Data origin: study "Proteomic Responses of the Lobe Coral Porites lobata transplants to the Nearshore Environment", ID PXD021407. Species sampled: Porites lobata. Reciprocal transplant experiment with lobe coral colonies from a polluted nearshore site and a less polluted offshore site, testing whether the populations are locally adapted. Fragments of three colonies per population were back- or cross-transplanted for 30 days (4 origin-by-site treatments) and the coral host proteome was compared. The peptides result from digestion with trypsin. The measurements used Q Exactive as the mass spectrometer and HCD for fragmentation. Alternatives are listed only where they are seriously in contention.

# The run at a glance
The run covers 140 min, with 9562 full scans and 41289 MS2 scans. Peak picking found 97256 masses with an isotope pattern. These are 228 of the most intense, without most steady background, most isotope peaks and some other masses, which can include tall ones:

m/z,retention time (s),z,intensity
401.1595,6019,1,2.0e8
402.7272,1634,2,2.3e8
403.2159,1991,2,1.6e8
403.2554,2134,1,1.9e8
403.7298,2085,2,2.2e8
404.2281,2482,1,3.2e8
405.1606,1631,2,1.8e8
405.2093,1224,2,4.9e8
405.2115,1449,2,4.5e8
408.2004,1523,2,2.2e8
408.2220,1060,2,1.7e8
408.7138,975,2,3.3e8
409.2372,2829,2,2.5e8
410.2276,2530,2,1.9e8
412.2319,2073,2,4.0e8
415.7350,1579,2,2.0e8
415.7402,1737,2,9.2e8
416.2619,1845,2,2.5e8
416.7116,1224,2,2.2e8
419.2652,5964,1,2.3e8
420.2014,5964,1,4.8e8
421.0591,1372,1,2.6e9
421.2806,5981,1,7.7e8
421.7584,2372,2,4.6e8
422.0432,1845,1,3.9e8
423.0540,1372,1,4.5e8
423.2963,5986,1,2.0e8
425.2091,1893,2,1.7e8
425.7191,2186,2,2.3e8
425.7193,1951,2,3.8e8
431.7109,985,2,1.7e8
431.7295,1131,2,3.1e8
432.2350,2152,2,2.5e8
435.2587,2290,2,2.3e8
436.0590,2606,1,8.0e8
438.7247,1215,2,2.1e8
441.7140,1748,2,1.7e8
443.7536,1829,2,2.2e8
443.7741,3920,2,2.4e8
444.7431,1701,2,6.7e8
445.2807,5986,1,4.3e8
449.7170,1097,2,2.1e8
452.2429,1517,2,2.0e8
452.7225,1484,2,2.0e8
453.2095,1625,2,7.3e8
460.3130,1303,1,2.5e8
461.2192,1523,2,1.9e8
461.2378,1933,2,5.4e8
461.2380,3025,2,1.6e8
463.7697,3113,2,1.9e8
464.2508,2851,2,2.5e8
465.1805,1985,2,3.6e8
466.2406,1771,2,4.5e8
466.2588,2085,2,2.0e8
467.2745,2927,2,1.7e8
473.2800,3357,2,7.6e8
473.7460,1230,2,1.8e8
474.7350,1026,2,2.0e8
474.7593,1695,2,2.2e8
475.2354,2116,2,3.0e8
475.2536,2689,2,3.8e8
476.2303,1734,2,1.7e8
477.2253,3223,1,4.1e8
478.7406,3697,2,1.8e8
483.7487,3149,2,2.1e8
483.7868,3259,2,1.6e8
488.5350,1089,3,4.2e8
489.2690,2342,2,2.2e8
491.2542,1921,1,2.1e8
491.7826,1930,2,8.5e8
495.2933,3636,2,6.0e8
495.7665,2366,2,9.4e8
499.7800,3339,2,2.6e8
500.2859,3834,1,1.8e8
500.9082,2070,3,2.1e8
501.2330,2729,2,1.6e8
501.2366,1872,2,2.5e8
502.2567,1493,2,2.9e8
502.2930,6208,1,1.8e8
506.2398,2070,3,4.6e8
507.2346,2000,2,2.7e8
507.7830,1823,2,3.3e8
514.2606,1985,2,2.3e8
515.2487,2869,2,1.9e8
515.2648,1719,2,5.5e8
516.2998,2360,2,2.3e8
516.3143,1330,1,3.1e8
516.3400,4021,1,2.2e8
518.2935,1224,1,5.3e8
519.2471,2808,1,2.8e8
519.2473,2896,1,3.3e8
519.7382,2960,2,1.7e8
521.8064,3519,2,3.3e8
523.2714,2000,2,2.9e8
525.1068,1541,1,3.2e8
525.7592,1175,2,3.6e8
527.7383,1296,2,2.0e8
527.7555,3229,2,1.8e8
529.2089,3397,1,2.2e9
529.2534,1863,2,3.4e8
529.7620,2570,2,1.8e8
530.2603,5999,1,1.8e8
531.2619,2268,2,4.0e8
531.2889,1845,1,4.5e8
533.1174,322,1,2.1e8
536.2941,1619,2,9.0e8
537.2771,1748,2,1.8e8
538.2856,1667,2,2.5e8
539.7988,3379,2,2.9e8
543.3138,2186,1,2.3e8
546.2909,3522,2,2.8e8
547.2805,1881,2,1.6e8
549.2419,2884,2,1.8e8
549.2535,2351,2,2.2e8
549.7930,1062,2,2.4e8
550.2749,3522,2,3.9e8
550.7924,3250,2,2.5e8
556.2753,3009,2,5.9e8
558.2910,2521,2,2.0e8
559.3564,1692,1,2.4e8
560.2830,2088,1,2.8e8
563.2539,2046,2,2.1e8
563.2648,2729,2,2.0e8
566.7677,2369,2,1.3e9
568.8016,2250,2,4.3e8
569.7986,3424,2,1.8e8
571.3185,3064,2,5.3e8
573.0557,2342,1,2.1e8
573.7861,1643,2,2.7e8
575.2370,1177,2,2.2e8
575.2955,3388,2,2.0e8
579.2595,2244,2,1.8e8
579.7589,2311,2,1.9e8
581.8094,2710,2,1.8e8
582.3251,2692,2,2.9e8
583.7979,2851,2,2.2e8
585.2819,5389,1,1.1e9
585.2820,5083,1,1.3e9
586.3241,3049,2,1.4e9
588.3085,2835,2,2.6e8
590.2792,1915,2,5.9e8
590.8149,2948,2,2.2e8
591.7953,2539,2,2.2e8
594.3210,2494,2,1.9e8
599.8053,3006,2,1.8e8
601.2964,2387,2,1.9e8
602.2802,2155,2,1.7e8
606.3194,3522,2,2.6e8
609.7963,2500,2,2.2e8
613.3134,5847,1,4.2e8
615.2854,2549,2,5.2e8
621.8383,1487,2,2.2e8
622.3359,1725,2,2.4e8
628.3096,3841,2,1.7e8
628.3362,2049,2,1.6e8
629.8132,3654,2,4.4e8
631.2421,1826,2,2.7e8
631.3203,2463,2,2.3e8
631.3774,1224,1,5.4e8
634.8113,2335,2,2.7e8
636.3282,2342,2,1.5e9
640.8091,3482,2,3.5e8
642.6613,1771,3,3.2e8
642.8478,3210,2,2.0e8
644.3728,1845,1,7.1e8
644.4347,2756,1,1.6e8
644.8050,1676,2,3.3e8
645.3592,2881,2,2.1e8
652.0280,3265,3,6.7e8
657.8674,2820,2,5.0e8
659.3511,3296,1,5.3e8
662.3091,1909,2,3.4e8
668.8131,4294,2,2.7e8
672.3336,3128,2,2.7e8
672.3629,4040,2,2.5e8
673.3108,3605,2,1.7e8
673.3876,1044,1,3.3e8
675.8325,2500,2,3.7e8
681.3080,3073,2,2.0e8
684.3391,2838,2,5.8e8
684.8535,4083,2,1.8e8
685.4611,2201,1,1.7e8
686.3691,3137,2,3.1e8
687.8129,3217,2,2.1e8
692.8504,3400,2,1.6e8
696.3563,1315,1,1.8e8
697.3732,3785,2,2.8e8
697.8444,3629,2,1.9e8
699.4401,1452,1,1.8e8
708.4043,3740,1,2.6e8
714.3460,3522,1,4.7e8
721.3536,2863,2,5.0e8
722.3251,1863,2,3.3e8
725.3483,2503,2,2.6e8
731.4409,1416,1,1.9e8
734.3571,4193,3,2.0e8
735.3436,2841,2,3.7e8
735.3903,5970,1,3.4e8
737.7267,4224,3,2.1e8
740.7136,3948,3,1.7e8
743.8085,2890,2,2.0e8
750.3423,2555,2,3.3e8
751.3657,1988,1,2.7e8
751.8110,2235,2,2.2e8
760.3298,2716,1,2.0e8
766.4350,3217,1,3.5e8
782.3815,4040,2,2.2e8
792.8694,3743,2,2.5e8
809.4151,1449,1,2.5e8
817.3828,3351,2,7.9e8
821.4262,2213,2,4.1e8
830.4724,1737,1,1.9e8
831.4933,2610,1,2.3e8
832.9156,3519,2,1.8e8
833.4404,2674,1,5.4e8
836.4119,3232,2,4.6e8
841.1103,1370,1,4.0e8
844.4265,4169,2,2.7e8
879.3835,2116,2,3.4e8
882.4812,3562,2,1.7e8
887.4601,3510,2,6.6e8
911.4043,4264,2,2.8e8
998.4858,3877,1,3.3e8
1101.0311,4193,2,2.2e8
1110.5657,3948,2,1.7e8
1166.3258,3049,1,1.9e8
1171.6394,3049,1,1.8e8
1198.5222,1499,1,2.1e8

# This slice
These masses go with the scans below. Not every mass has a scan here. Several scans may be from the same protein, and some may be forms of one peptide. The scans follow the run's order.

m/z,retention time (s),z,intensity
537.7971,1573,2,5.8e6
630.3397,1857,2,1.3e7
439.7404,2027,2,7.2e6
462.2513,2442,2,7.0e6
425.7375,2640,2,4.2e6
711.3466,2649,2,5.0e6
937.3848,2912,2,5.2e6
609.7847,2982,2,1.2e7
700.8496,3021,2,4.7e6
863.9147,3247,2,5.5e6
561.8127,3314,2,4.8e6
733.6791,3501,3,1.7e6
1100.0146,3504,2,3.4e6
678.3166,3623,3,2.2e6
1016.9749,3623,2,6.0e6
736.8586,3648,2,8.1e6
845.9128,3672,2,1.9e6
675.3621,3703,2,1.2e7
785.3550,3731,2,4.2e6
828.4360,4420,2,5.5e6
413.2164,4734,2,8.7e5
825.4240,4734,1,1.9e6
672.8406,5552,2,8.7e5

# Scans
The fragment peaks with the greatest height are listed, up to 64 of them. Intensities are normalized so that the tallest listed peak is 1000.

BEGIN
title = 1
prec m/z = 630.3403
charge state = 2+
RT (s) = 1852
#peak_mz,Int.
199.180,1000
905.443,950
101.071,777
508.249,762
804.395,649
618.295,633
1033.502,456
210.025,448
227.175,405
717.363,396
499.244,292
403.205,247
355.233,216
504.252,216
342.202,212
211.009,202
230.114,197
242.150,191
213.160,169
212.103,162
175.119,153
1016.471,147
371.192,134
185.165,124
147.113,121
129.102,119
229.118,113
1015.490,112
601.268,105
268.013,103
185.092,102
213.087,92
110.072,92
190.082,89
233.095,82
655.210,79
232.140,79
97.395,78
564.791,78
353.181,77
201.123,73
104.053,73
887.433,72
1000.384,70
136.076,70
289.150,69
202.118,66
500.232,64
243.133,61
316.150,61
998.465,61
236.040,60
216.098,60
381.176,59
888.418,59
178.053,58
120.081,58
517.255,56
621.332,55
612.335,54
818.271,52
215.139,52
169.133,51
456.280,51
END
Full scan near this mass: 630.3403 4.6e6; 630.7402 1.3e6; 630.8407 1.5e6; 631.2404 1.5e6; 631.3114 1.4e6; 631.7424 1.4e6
Call: LLQTSVNTGNGR (99%)
Fragment annotation:
175.12 y1
232.14 y2
403.21 y4
504.25 y5
618.30 y6
717.36 y7
804.40 y8
905.44 y9
1033.50 y10
517.26 y10++
227.18 b2
355.23 b3
456.28 b4
601.27 y6-NH3
887.43 y9-H2O
888.42 y9-NH3
1015.49 y10-H2O
1016.47 y10-NH3
508.25 y10-H2O++
564.79 y11-H2O++
199.18 a2
621.33 p-H2O++
202.12 int. QT-CO
212.10 int. QT-H2O
216.10 int. NT
230.11 int. QT
242.15 int. LQ
101.07 Imm-Q

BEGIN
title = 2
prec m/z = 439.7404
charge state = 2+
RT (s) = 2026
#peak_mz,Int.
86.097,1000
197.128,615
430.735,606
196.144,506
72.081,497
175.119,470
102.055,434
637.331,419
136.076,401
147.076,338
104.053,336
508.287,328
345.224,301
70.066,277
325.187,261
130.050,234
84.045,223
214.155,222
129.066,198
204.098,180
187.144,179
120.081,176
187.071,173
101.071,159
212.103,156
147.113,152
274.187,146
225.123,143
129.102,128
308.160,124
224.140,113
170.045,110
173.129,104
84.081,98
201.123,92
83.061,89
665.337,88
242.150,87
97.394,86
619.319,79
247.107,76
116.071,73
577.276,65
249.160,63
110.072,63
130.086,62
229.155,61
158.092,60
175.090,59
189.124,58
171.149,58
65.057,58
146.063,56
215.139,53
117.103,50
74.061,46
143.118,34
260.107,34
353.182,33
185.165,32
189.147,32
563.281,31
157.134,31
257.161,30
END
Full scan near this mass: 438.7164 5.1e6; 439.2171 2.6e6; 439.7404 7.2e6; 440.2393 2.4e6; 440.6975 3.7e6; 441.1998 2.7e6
Call: QIEYAVR (98%)
Fragment annotation:
175.12 y1
274.19 y2
345.22 y3
508.29 y4
637.33 y5
242.15 b2
158.09 y1-NH3
257.16 y2-NH3
619.32 y5-H2O
224.14 b2-H2O
225.12 b2-NH3
353.18 b3-H2O
101.07 a1
214.16 a2
430.74 p-H2O++
72.08 Imm-V
84.05 Imm-E-H2O
86.10 Imm-L/I
102.06 Imm-E
136.08 Imm-Y

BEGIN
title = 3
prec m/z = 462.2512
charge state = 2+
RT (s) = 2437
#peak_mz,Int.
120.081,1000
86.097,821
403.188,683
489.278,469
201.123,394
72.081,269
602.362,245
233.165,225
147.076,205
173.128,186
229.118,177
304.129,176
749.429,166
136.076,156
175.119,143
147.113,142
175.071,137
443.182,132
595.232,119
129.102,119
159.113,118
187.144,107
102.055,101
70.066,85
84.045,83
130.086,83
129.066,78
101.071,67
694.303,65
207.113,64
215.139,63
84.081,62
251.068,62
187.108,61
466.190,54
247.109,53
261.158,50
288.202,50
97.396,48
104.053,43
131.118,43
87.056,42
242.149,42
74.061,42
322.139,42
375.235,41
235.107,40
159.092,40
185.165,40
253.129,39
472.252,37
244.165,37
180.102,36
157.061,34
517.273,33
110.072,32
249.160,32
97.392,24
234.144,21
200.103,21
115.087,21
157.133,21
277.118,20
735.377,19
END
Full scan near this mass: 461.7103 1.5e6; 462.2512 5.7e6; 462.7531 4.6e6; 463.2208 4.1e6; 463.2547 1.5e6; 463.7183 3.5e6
Call: SSFINTVR (98%)
Fragment annotation:
175.12 y1
375.24 y3
489.28 y4
602.36 y5
749.43 y6
175.07 b2
322.14 b3
472.25 y4-NH3
157.06 b2-H2O
304.13 b3-H2O
147.08 a2
173.13 int. TV-CO
201.12 int. TV
207.11 int. SF-CO
233.17 int. FI-CO
235.11 int. SF
261.16 int. FI
72.08 Imm-V
74.06 Imm-T
86.10 Imm-L/I
87.06 Imm-N
120.08 Imm-F

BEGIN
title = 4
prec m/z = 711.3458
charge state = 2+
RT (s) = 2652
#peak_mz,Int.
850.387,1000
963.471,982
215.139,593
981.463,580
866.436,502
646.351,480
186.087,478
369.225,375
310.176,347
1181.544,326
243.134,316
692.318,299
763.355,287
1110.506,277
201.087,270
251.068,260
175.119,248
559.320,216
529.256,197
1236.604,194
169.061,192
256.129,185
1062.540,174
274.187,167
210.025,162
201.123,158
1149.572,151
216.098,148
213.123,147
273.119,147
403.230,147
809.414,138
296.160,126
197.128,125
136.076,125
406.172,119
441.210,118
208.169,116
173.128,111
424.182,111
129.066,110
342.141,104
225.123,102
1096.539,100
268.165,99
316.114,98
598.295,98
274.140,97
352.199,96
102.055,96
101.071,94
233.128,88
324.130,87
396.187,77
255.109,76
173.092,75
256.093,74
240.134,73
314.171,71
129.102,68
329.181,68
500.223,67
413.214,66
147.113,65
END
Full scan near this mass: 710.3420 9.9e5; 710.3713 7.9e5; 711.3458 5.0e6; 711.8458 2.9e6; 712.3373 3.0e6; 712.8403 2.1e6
Call: GQSSVISAYC(cam)PPR (99%)
Fragment annotation:
175.12 y1
369.23 y3
529.26 y4
692.32 y5
763.36 y6
850.39 y7
963.47 y8
1062.54 y9
1149.57 y10
1236.60 y11
186.09 b2
273.12 b3
352.20 y3-NH3
169.06 b2-NH3
255.11 b3-H2O
256.09 b3-NH3
342.14 b4-H2O
441.21 b5-H2O
173.13 int. IS-CO
201.12 int. IS
216.10 int. QS
256.13 int. SSV-H2O
274.14 int. SSV
101.07 Imm-Q
136.08 Imm-Y

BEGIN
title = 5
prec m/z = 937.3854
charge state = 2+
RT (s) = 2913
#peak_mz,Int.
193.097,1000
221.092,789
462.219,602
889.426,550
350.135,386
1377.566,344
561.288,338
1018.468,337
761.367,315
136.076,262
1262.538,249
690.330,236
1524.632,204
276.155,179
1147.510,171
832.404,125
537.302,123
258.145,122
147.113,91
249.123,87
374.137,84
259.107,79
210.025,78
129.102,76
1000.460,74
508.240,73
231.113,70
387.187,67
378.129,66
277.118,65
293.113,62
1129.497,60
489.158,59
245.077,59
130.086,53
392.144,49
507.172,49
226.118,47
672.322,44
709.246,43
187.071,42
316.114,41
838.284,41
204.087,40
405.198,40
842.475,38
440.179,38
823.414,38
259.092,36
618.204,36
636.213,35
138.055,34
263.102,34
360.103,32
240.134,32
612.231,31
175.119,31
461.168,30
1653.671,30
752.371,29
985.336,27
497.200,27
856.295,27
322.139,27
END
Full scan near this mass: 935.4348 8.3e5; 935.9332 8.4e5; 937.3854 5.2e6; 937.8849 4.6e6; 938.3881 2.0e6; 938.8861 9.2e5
Call: GYEFDDEQ(deam)GAAEVGEEK (99%)
Fragment annotation:
147.11 y1
276.16 y2
405.20 y3
462.22 y4
561.29 y5
690.33 y6
761.37 y7
832.40 y8
889.43 y9
1018.47 y10
1147.51 y11
1262.54 y12
1377.57 y13
1524.63 y14
1653.67 y15
221.09 b2
350.14 b3
497.20 b4
612.23 b5
856.30 b7
985.34 b8
129.10 y1-H2O
130.09 y1-NH3
258.15 y2-H2O
387.19 y3-H2O
672.32 y6-H2O
1000.46 y10-H2O
1129.50 y11-H2O
709.25 b6-H2O
838.28 b7-H2O
193.10 a2
322.14 a3
187.07 int. Q(deam)G
245.08 int. DE
249.12 int. EF-CO
259.09 int. EQ(deam)
259.11 int. EF-H2O
263.10 int. FD
277.12 int. EF
293.11 int. YE
316.11 int. EQ(deam)G
360.10 int. DDE
374.14 int. EFD-H2O
378.13 int. FDD
392.14 int. EFD
440.18 int. YEF
507.17 int. EFDD
136.08 Imm-Y

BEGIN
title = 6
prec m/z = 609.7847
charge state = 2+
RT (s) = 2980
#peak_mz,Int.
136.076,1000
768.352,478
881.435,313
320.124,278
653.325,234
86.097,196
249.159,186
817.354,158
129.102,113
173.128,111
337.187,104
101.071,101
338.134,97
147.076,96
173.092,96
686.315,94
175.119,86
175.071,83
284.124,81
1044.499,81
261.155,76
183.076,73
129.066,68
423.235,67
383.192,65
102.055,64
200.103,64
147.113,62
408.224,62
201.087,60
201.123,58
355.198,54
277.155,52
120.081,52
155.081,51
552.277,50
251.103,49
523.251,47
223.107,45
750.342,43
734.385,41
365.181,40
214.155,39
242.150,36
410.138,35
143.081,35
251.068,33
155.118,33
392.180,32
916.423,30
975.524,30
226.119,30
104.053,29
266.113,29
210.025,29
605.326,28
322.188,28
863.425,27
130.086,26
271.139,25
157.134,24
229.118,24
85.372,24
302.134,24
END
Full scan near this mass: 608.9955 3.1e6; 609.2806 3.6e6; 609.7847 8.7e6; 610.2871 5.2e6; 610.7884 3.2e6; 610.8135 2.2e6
Call: SSYLDTETFR (99%)
Fragment annotation:
175.12 y1
322.19 y2
423.24 y3
552.28 y4
653.33 y5
768.35 y6
881.44 y7
1044.50 y8
175.07 b2
338.13 b3
750.34 y6-H2O
863.43 y7-H2O
320.12 b3-H2O
147.08 a2
201.12 int. LD-CO
223.11 int. SY-CO
229.12 int. LD
249.16 int. YL-CO
251.10 int. SY
277.16 int. YL
392.18 int. YLD
86.10 Imm-L/I
102.06 Imm-E
120.08 Imm-F
136.08 Imm-Y

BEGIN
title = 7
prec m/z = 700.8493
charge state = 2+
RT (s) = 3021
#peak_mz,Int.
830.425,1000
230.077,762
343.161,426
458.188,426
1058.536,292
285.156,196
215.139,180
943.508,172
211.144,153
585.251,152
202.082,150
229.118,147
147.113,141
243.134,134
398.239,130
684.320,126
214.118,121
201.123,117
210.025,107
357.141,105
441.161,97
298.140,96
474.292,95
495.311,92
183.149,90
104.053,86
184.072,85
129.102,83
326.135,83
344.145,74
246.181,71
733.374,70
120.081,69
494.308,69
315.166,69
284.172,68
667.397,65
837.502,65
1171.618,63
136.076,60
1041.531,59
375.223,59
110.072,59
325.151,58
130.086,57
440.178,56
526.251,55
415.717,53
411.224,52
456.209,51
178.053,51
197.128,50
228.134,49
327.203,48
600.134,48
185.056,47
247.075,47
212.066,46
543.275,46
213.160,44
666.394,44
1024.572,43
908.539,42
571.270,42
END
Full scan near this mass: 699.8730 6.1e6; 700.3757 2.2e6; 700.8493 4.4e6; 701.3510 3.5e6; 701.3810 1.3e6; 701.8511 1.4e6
Call: NDIDLPSGDVEVK (99%)
Fragment annotation:
147.11 y1
246.18 y2
375.22 y3
474.29 y4
733.37 y7
830.43 y8
415.72 y8++
943.51 y9
1058.54 y10
1171.62 y11
230.08 b2
343.16 b3
458.19 b4
571.27 b5
129.10 y1-H2O
130.09 y1-NH3
212.07 b2-H2O
325.15 b3-H2O
326.14 b3-NH3
440.18 b4-H2O
441.16 b4-NH3
202.08 a2
315.17 a3
543.28 a5
183.15 int. LP-CO
201.12 int. DI-CO
211.14 int. LP
229.12 int. DI
344.15 int. DID
357.14 int. PSGD
456.21 int. PSGDV
585.25 int. PSGDVE

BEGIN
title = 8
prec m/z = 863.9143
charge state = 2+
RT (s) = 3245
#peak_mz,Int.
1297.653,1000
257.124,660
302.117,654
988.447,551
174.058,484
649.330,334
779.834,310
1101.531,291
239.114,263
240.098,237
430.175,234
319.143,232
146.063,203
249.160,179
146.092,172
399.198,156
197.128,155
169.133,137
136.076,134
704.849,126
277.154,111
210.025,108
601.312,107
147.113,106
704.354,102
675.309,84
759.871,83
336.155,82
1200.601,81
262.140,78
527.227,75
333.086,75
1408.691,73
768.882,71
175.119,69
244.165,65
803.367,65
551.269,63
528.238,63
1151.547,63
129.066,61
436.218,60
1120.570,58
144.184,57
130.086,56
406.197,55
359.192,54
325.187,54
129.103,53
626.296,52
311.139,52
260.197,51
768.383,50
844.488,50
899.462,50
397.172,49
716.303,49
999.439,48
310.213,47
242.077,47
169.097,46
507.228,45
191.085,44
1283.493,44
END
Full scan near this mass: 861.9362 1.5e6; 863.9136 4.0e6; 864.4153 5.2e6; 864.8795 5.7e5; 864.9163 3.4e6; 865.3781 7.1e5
Call: (ac)-MQQPVIGQQFEHDK (99%)
Fragment annotation:
147.11 y1
262.14 y2
399.20 y3
528.24 y4
675.31 y5
803.37 y6
988.45 y8
1101.53 y9
551.27 y9++
1200.60 y10
1297.65 y11
649.33 y11++
174.06 b1
302.12 b2
430.18 b3
527.23 b4
626.30 b5
129.10 y1-H2O
130.09 y1-NH3
1408.69 y12-NH3
704.35 y12-H2O++
704.85 y12-NH3++
768.38 y13-H2O++
768.88 y13-NH3++
146.06 a1
169.13 int. PV-CO
197.13 int. PV
257.12 int. QQ
310.21 int. PVI
325.19 int. QPV

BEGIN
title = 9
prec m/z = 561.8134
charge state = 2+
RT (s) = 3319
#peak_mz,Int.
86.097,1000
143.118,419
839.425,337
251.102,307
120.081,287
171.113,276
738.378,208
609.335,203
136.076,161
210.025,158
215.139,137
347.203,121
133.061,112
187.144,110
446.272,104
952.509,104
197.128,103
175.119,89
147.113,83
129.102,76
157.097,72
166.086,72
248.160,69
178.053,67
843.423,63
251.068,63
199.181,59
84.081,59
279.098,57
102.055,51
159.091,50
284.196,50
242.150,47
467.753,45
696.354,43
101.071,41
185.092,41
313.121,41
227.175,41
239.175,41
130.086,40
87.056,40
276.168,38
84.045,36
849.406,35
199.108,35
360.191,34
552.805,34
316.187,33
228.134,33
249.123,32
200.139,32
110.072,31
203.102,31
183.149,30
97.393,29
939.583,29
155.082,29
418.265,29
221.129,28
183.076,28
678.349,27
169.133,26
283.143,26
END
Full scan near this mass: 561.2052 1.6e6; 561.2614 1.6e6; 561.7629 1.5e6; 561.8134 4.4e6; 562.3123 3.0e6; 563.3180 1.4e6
Call: GILTEYVATR (99%)
Fragment annotation:
175.12 y1
276.17 y2
347.20 y3
446.27 y4
609.34 y5
738.38 y6
839.43 y7
952.51 y8
171.11 b2
284.20 b3
467.75 y8-H2O++
143.12 a2
552.81 p-H2O++
187.14 int. LT-CO
197.13 int. LT-H2O
199.18 int. IL-CO
215.14 int. LT
227.18 int. IL
84.05 Imm-E-H2O
86.10 Imm-L/I
102.06 Imm-E
136.08 Imm-Y

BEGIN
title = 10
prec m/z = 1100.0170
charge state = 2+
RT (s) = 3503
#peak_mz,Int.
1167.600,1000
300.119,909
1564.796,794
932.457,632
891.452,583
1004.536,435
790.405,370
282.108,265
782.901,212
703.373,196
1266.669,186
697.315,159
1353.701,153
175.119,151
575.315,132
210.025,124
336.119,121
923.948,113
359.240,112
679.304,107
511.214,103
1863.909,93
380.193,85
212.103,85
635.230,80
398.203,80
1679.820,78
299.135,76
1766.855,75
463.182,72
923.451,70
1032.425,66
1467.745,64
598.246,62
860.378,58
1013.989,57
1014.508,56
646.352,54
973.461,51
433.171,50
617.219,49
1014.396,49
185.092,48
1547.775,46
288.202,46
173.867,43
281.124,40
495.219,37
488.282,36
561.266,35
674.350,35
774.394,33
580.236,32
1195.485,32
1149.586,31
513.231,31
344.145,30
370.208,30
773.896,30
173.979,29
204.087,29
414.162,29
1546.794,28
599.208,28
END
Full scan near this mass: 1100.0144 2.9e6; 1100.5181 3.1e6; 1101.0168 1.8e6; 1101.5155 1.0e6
Call: DGYPSDPNSVYLTSGASEAIR (99%)
Fragment annotation:
175.12 y1
288.20 y2
359.24 y3
488.28 y4
575.32 y5
646.35 y6
703.37 y7
790.41 y8
891.45 y9
1004.54 y10
1167.60 y11
1266.67 y12
1353.70 y13
1467.75 y14
1564.80 y15
782.90 y15++
1679.82 y16
1766.86 y17
1863.91 y18
932.46 y18++
1013.99 y19++
336.12 b3
433.17 b4
635.23 b6
1032.43 b10
1195.49 b11
1149.59 y11-H2O
1546.79 y15-H2O
1547.78 y15-NH3
773.90 y15-H2O++
774.39 y15-NH3++
923.45 y18-H2O++
923.95 y18-NH3++
617.22 b6-H2O
185.09 int. PS
212.10 int. PN
281.12 int. PNS-H2O
282.11 int. PSD-H2O
299.14 int. PNS
300.12 int. PSD
398.20 int. PNSV
414.16 int. SDPN
463.18 int. YPSD
511.21 int. PSDPN
561.27 int. PNSVY
598.25 int. PSDPNS
674.35 int. PNSVYL

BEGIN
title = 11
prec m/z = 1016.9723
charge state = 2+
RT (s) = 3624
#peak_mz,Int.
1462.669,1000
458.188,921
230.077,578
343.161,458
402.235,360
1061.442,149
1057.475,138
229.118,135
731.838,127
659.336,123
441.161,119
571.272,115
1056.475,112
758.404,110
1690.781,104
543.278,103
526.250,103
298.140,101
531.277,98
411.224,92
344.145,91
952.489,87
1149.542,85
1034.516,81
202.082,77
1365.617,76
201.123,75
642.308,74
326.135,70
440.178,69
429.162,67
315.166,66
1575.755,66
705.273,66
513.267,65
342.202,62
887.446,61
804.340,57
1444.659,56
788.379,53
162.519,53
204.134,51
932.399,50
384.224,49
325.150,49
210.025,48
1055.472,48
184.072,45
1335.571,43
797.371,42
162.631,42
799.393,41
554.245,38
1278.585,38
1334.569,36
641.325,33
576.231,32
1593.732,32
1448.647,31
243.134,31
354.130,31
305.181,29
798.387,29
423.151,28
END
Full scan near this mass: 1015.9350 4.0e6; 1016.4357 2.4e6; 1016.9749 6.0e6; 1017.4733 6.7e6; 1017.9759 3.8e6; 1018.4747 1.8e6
Call: NDIDLPSEDFEVQEPTGK (99%)
Fragment annotation:
204.13 y2
305.18 y3
402.24 y4
531.28 y5
659.34 y6
758.40 y7
887.45 y8
1034.52 y9
1149.54 y10
1278.59 y11
1365.62 y12
1462.67 y13
731.84 y13++
1575.76 y14
788.38 y14++
1690.78 y15
230.08 b2
343.16 b3
458.19 b4
571.27 b5
384.22 y4-H2O
513.27 y5-H2O
641.33 y6-H2O
642.31 y6-NH3
1444.66 y13-H2O
325.15 b3-H2O
326.14 b3-NH3
440.18 b4-H2O
441.16 b4-NH3
554.25 b5-NH3
202.08 a2
315.17 a3
543.28 a5
201.12 int. DI-CO
229.12 int. DI
342.20 int. IDL
344.15 int. DID
429.16 int. PSED
576.23 int. PSEDF
705.27 int. PSEDFE

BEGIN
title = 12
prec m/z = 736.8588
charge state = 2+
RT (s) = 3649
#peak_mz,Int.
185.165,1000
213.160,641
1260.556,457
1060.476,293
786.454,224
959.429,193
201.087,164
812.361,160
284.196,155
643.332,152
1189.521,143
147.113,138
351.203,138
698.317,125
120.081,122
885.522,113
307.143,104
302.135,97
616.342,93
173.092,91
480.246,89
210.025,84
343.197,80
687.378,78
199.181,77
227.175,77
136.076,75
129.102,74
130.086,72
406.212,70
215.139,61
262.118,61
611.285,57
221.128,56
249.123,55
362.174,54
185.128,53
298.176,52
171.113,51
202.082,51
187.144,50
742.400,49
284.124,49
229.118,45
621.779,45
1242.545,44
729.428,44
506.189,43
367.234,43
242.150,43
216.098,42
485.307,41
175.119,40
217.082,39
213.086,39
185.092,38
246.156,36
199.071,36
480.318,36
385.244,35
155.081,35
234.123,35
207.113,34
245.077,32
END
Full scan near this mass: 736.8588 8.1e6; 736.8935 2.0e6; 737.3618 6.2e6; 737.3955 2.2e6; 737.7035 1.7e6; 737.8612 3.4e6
Call: LVAETFNSMEGFK (99%)
Fragment annotation:
147.11 y1
351.20 y3
480.25 y4
611.29 y5
698.32 y6
812.36 y7
959.43 y8
1060.48 y9
1189.52 y10
1260.56 y11
213.16 b2
284.20 b3
129.10 y1-H2O
130.09 y1-NH3
1242.55 y11-H2O
621.78 y11-H2O++
185.17 a2
171.11 int. VA
173.09 int. AE-CO
201.09 int. AE
202.08 int. NS
221.13 int. TF-CO
234.12 int. FN-CO
249.12 int. TF
262.12 int. FN
284.12 int. AET-H2O
302.14 int. AET
120.08 Imm-F

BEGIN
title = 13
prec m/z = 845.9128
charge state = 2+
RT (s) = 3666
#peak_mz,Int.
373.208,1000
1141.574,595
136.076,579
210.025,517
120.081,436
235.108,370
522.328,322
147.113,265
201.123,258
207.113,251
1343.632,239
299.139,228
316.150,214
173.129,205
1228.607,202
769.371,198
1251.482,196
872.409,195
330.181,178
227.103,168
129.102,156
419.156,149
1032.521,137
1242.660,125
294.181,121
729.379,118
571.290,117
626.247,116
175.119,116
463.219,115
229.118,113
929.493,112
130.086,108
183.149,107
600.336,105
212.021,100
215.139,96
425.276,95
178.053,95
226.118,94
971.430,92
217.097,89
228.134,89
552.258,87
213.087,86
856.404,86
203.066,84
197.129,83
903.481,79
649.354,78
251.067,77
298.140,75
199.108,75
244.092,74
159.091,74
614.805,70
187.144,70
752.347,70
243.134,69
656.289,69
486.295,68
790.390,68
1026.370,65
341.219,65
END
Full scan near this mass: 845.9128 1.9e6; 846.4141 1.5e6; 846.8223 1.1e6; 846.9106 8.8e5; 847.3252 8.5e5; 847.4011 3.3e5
Call: FSIDSPDSLENIPEK (99%)
Fragment annotation:
147.11 y1
373.21 y3
486.30 y4
600.34 y5
729.38 y6
929.49 y8
1141.57 y10
571.29 y10++
1228.61 y11
614.81 y11++
1343.63 y12
235.11 b2
463.22 b4
129.10 y1-H2O
130.09 y1-NH3
217.10 b2-H2O
330.18 b3-H2O
207.11 a2
173.13 int. SI-CO
199.11 int. PE-CO
201.12 int. SI
203.07 int. DS
213.09 int. PD
215.14 int. LE-CO
227.10 int. PE
228.13 int. NI
229.12 int. ID
243.13 int. LE
244.09 int. EN
298.14 int. SID-H2O
316.15 int. SID
656.29 int. PDSLEN
120.08 Imm-F

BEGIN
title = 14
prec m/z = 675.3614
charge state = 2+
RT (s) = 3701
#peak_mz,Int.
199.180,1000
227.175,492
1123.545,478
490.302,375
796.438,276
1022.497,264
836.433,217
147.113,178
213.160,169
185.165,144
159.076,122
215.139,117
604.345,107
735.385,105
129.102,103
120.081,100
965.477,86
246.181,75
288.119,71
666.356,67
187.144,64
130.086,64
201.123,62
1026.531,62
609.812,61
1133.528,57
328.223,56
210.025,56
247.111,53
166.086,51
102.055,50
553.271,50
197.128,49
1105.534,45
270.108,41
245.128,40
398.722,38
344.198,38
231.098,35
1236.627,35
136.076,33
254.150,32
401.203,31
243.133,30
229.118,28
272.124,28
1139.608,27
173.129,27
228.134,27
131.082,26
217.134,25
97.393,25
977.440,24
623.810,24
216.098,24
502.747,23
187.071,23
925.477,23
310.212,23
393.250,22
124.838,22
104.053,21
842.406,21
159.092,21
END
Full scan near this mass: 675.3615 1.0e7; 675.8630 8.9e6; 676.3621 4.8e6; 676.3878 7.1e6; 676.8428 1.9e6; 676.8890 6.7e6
Call: ILTGETMNPFVK (99%)
Fragment annotation:
147.11 y1
246.18 y2
393.25 y3
490.30 y4
604.35 y5
735.39 y6
836.43 y7
965.48 y8
1022.50 y9
1123.55 y10
1236.63 y11
227.18 b2
328.22 b3
129.10 y1-H2O
130.09 y1-NH3
502.75 y9-H2O++
1105.53 y10-H2O
553.27 y10-H2O++
609.81 y11-H2O++
310.21 b3-H2O
842.41 b8-H2O
199.18 a2
666.36 p-H2O++
131.08 int. TG-CO
159.08 int. TG
187.07 int. GE
187.14 int. LT-CO
197.13 int. LT-H2O
215.14 int. LT
217.13 int. PF-CO
231.10 int. ET
245.13 int. PF
270.11 int. TGE-H2O
288.12 int. TGE
344.20 int. PFV
401.20 int. LTGE
102.06 Imm-E
104.05 Imm-M
120.08 Imm-F

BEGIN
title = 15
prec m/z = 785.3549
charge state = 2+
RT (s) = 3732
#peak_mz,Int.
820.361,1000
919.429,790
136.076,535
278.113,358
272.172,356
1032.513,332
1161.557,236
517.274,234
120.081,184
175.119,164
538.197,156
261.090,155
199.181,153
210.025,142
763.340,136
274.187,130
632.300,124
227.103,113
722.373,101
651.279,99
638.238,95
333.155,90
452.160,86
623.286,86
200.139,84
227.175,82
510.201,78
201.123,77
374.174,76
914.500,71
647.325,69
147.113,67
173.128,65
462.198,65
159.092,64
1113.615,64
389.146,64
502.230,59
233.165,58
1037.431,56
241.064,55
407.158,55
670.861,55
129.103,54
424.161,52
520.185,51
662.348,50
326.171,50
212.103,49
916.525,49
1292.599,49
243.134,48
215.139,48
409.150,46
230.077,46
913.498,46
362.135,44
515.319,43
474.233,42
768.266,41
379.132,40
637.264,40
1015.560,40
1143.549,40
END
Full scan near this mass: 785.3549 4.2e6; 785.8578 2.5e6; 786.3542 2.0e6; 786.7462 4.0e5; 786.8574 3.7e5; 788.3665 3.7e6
Call: GGYMEIVGMDNEVR (99%)
Fragment annotation:
175.12 y1
274.19 y2
517.27 y4
632.30 y5
763.34 y6
820.36 y7
919.43 y8
1032.51 y9
1161.56 y10
1292.60 y11
278.11 b3
409.15 b4
538.20 b5
651.28 b6
1143.55 y10-H2O
520.19 b5-H2O
510.20 a5
623.29 a6
215.14 int. EI-CO
230.08 int. DN
243.13 int. EI
261.09 int. ME
374.17 int. MEI
136.08 Imm-Y

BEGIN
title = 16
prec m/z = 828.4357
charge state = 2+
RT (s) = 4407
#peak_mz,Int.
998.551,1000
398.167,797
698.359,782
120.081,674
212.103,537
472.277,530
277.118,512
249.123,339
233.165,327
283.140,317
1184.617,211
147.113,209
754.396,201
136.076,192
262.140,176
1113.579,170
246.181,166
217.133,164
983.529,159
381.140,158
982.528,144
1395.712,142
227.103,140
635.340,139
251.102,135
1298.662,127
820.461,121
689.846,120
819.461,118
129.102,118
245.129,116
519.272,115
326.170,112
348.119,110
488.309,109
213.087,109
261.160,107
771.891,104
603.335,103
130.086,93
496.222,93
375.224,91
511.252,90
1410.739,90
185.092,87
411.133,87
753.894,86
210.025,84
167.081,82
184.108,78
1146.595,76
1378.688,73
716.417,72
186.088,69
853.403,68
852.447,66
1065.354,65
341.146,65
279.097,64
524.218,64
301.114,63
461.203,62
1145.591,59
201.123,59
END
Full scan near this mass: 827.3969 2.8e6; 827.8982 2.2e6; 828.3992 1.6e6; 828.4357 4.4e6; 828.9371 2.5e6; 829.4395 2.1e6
Call: IFPNADPNALDLLDK (99%)
Fragment annotation:
147.11 y1
262.14 y2
375.22 y3
488.31 y4
603.34 y5
716.42 y6
998.55 y9
1113.58 y10
1184.62 y11
1298.66 y12
1395.71 y13
698.36 y13++
771.89 y14++
261.16 b2
129.10 y1-H2O
130.09 y1-NH3
1378.69 y13-NH3
689.85 y13-NH3++
233.17 a2
283.14 int. PNA
301.11 int. NAD
398.17 int. PNAD
511.25 int. PNALD
120.08 Imm-F
Probably mixed in: FEMTYYALYPEVK (2+), giving y2 246.18, b2 277.12, y4 472.28, y5 635.34, y7 819.46, y8 982.53, y9 1145.59

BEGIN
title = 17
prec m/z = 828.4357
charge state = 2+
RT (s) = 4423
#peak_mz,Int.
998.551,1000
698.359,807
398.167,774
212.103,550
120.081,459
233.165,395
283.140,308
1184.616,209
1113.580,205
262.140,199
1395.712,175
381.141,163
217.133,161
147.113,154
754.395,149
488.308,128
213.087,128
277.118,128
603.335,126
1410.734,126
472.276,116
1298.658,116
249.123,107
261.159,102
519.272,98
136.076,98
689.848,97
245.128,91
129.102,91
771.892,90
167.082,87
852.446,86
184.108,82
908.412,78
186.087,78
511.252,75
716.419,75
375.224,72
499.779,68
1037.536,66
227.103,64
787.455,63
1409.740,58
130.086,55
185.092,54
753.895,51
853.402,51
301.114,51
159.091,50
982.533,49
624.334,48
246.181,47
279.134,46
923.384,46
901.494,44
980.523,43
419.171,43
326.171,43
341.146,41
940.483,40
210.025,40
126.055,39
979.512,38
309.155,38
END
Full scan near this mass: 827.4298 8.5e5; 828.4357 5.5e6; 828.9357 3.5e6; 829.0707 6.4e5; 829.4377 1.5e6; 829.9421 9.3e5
The same precursor as scan 16 and at about the same time. Shared peaks include scan 16's y6, y9, y10, y11, y12, y13, y13++ and y14++.
Call: IFPNADPNALDLLDK (99%)
Fragment annotation:
147.11 y1
262.14 y2
375.22 y3
488.31 y4
603.34 y5
716.42 y6
787.46 y7
901.49 y8
998.55 y9
499.78 y9++
1113.58 y10
1184.62 y11
1298.66 y12
1395.71 y13
698.36 y13++
771.89 y14++
261.16 b2
129.10 y1-H2O
130.09 y1-NH3
689.85 y13-NH3++
233.17 a2
184.11 int. PN-CO
185.09 int. DP-CO
186.09 int. NA
212.10 int. PN
213.09 int. DP
217.13 int. FP-CO
245.13 int. FP
283.14 int. PNA
301.11 int. NAD
398.17 int. PNAD
511.25 int. PNALD
624.33 int. PNALDL
120.08 Imm-F

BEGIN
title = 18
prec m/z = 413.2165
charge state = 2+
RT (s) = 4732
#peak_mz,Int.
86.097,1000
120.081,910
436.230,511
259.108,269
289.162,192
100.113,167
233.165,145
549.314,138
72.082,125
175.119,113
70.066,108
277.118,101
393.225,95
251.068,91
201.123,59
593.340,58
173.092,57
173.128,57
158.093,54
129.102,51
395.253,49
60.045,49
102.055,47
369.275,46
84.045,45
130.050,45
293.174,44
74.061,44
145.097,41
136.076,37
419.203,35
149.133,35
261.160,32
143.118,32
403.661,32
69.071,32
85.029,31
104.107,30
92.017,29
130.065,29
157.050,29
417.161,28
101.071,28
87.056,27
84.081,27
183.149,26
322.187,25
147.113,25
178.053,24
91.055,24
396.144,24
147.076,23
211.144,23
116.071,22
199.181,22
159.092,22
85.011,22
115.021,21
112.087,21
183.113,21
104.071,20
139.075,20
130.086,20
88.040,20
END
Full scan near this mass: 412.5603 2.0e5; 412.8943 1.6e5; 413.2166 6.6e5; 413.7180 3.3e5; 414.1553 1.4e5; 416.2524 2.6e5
Call: (ac)-SFLFGGR (99%)
Fragment annotation:
175.12 y1
289.16 y3
436.23 y4
549.31 y5
130.05 b1
277.12 b2
158.09 y1-NH3
419.20 y4-NH3
259.11 b2-H2O
102.06 a1
233.17 int. FL-CO
261.16 int. FL
60.05 Imm-S
86.10 Imm-L/I
112.09 Imm-R-NH3
120.08 Imm-F

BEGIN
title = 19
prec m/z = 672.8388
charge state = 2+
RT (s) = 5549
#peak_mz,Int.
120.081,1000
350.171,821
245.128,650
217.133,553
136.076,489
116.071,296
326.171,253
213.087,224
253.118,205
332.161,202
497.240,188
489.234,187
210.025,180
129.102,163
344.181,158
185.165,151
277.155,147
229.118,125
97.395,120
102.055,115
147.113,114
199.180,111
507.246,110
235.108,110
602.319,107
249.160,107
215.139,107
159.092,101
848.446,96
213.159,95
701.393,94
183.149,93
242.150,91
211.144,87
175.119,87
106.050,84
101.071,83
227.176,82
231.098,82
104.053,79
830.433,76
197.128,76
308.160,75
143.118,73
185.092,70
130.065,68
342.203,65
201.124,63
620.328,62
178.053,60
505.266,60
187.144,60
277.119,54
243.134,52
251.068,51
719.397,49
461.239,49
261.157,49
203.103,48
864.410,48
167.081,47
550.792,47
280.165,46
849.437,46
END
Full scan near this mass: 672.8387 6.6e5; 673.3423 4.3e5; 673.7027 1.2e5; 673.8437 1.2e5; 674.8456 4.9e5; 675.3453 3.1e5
Call: ETIYIVEFPFS (99%)
Fragment annotation:
106.05 y1
253.12 y2
350.17 y3
497.24 y4
231.10 b2
344.18 b3
507.25 b4
620.33 b5
719.40 b6
848.45 b7
235.11 y2-H2O
332.16 y3-H2O
213.09 b2-H2O
326.17 b3-H2O
489.23 b4-H2O
602.32 b5-H2O
701.39 b6-H2O
830.43 b7-H2O
102.06 a1
203.10 a2
185.17 int. IV-CO
187.14 int. TI-CO
197.13 int. TI-H2O
201.12 int. VE-CO
213.16 int. IV
215.14 int. TI
217.13 int. FP-CO
229.12 int. VE
245.13 int. FP
249.16 int. IY-CO
277.12 int. EF
277.16 int. IY
342.20 int. IVE
505.27 int. YIVE
120.08 Imm-F
136.08 Imm-Y

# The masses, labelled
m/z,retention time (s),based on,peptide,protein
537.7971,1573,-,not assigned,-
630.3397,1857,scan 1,LLQTSVNTGNGR,alanine transaminase (A0ABN8R883)
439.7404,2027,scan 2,QIEYAVR,alanine transaminase (A0ABN8R883)
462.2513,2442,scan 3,SSFINTVR,IRG-type G domain-containing protein (A0ABN8R1W1)
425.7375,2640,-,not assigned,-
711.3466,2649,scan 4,GQSSVISAYC(cam)PPR,Uncharacterized protein (A0ABN8R1K1)
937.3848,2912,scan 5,GYEFDDEQ(deam)GAAEVGEEK,IRG-type G domain-containing protein (A0ABN8R1W1)
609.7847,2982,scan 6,SSYLDTETFR,Uncharacterized protein (A0ABN8R1K1)
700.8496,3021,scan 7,NDIDLPSGDVEVK,Uncharacterized protein (A0ABN8R1K1)
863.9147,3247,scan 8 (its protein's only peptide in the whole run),(ac)-MQQPVIGQQFEHDK,MARVEL domain-containing protein (A0ABN8QGC3) (rests on one peptide)
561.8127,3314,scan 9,GILTEYVATR,Mitogen-activated protein kinase (A0ABN8Q5V5)
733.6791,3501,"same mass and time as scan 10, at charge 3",DGYPSDPNSVYLTSGASEAIR,alanine transaminase (A0ABN8R883)
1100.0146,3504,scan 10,DGYPSDPNSVYLTSGASEAIR,alanine transaminase (A0ABN8R883)
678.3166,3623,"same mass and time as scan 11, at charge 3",NDIDLPSEDFEVQEPTGK,Uncharacterized protein (A0ABN8R1K1)
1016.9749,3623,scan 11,NDIDLPSEDFEVQEPTGK,Uncharacterized protein (A0ABN8R1K1)
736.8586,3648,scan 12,LVAETFNSMEGFK,alanine transaminase (A0ABN8R883)
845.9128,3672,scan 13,FSIDSPDSLENIPEK,Uncharacterized protein (A0ABN8N4T0)
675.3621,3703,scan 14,ILTGETMNPFVK,alanine transaminase (A0ABN8R883)
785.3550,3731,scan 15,GGYMEIVGMDNEVR,alanine transaminase (A0ABN8R883)
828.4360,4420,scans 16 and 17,IFPNADPNALDLLDK,Mitogen-activated protein kinase (A0ABN8Q5V5)
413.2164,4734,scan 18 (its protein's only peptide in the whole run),(ac)-SFLFGGR,MOB kinase activator-like 1 (A0ABN8QTI3) (rests on one peptide)
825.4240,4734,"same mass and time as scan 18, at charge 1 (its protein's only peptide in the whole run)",(ac)-SFLFGGR,MOB kinase activator-like 1 (A0ABN8QTI3) (rests on one peptide)
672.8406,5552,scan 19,ETIYIVEFPFS,Uncharacterized protein (A0ABN8R1K1)

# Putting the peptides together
- Scans 1, 2, 10, 12, 14 and 15: 6 peptides of alanine transaminase (PLOB_00015229, A0ABN8R883). These scans cover residues 37-55, 161-181, 186-197, 341-354 and 409-421 of its 484 residues.
- Scans 3 and 5: 2 peptides of IRG-type G domain-containing protein (PLOB_00012889, A0ABN8R1W1). These scans cover residues 61-85 of its 390 residues.
- Scans 4, 6, 7, 11 and 19: 5 peptides of Uncharacterized protein (PLOB_00012786, A0ABN8R1K1). These scans cover residues 263-275, 513-525, 566-583, 863-872 and 922-932 of its 1194 residues.
- Scans 9, 16 and 17: 2 peptides of Mitogen-activated protein kinase (PLOB_00002442, A0ABN8Q5V5). These scans cover residues 179-188 and 275-289 of its 365 residues.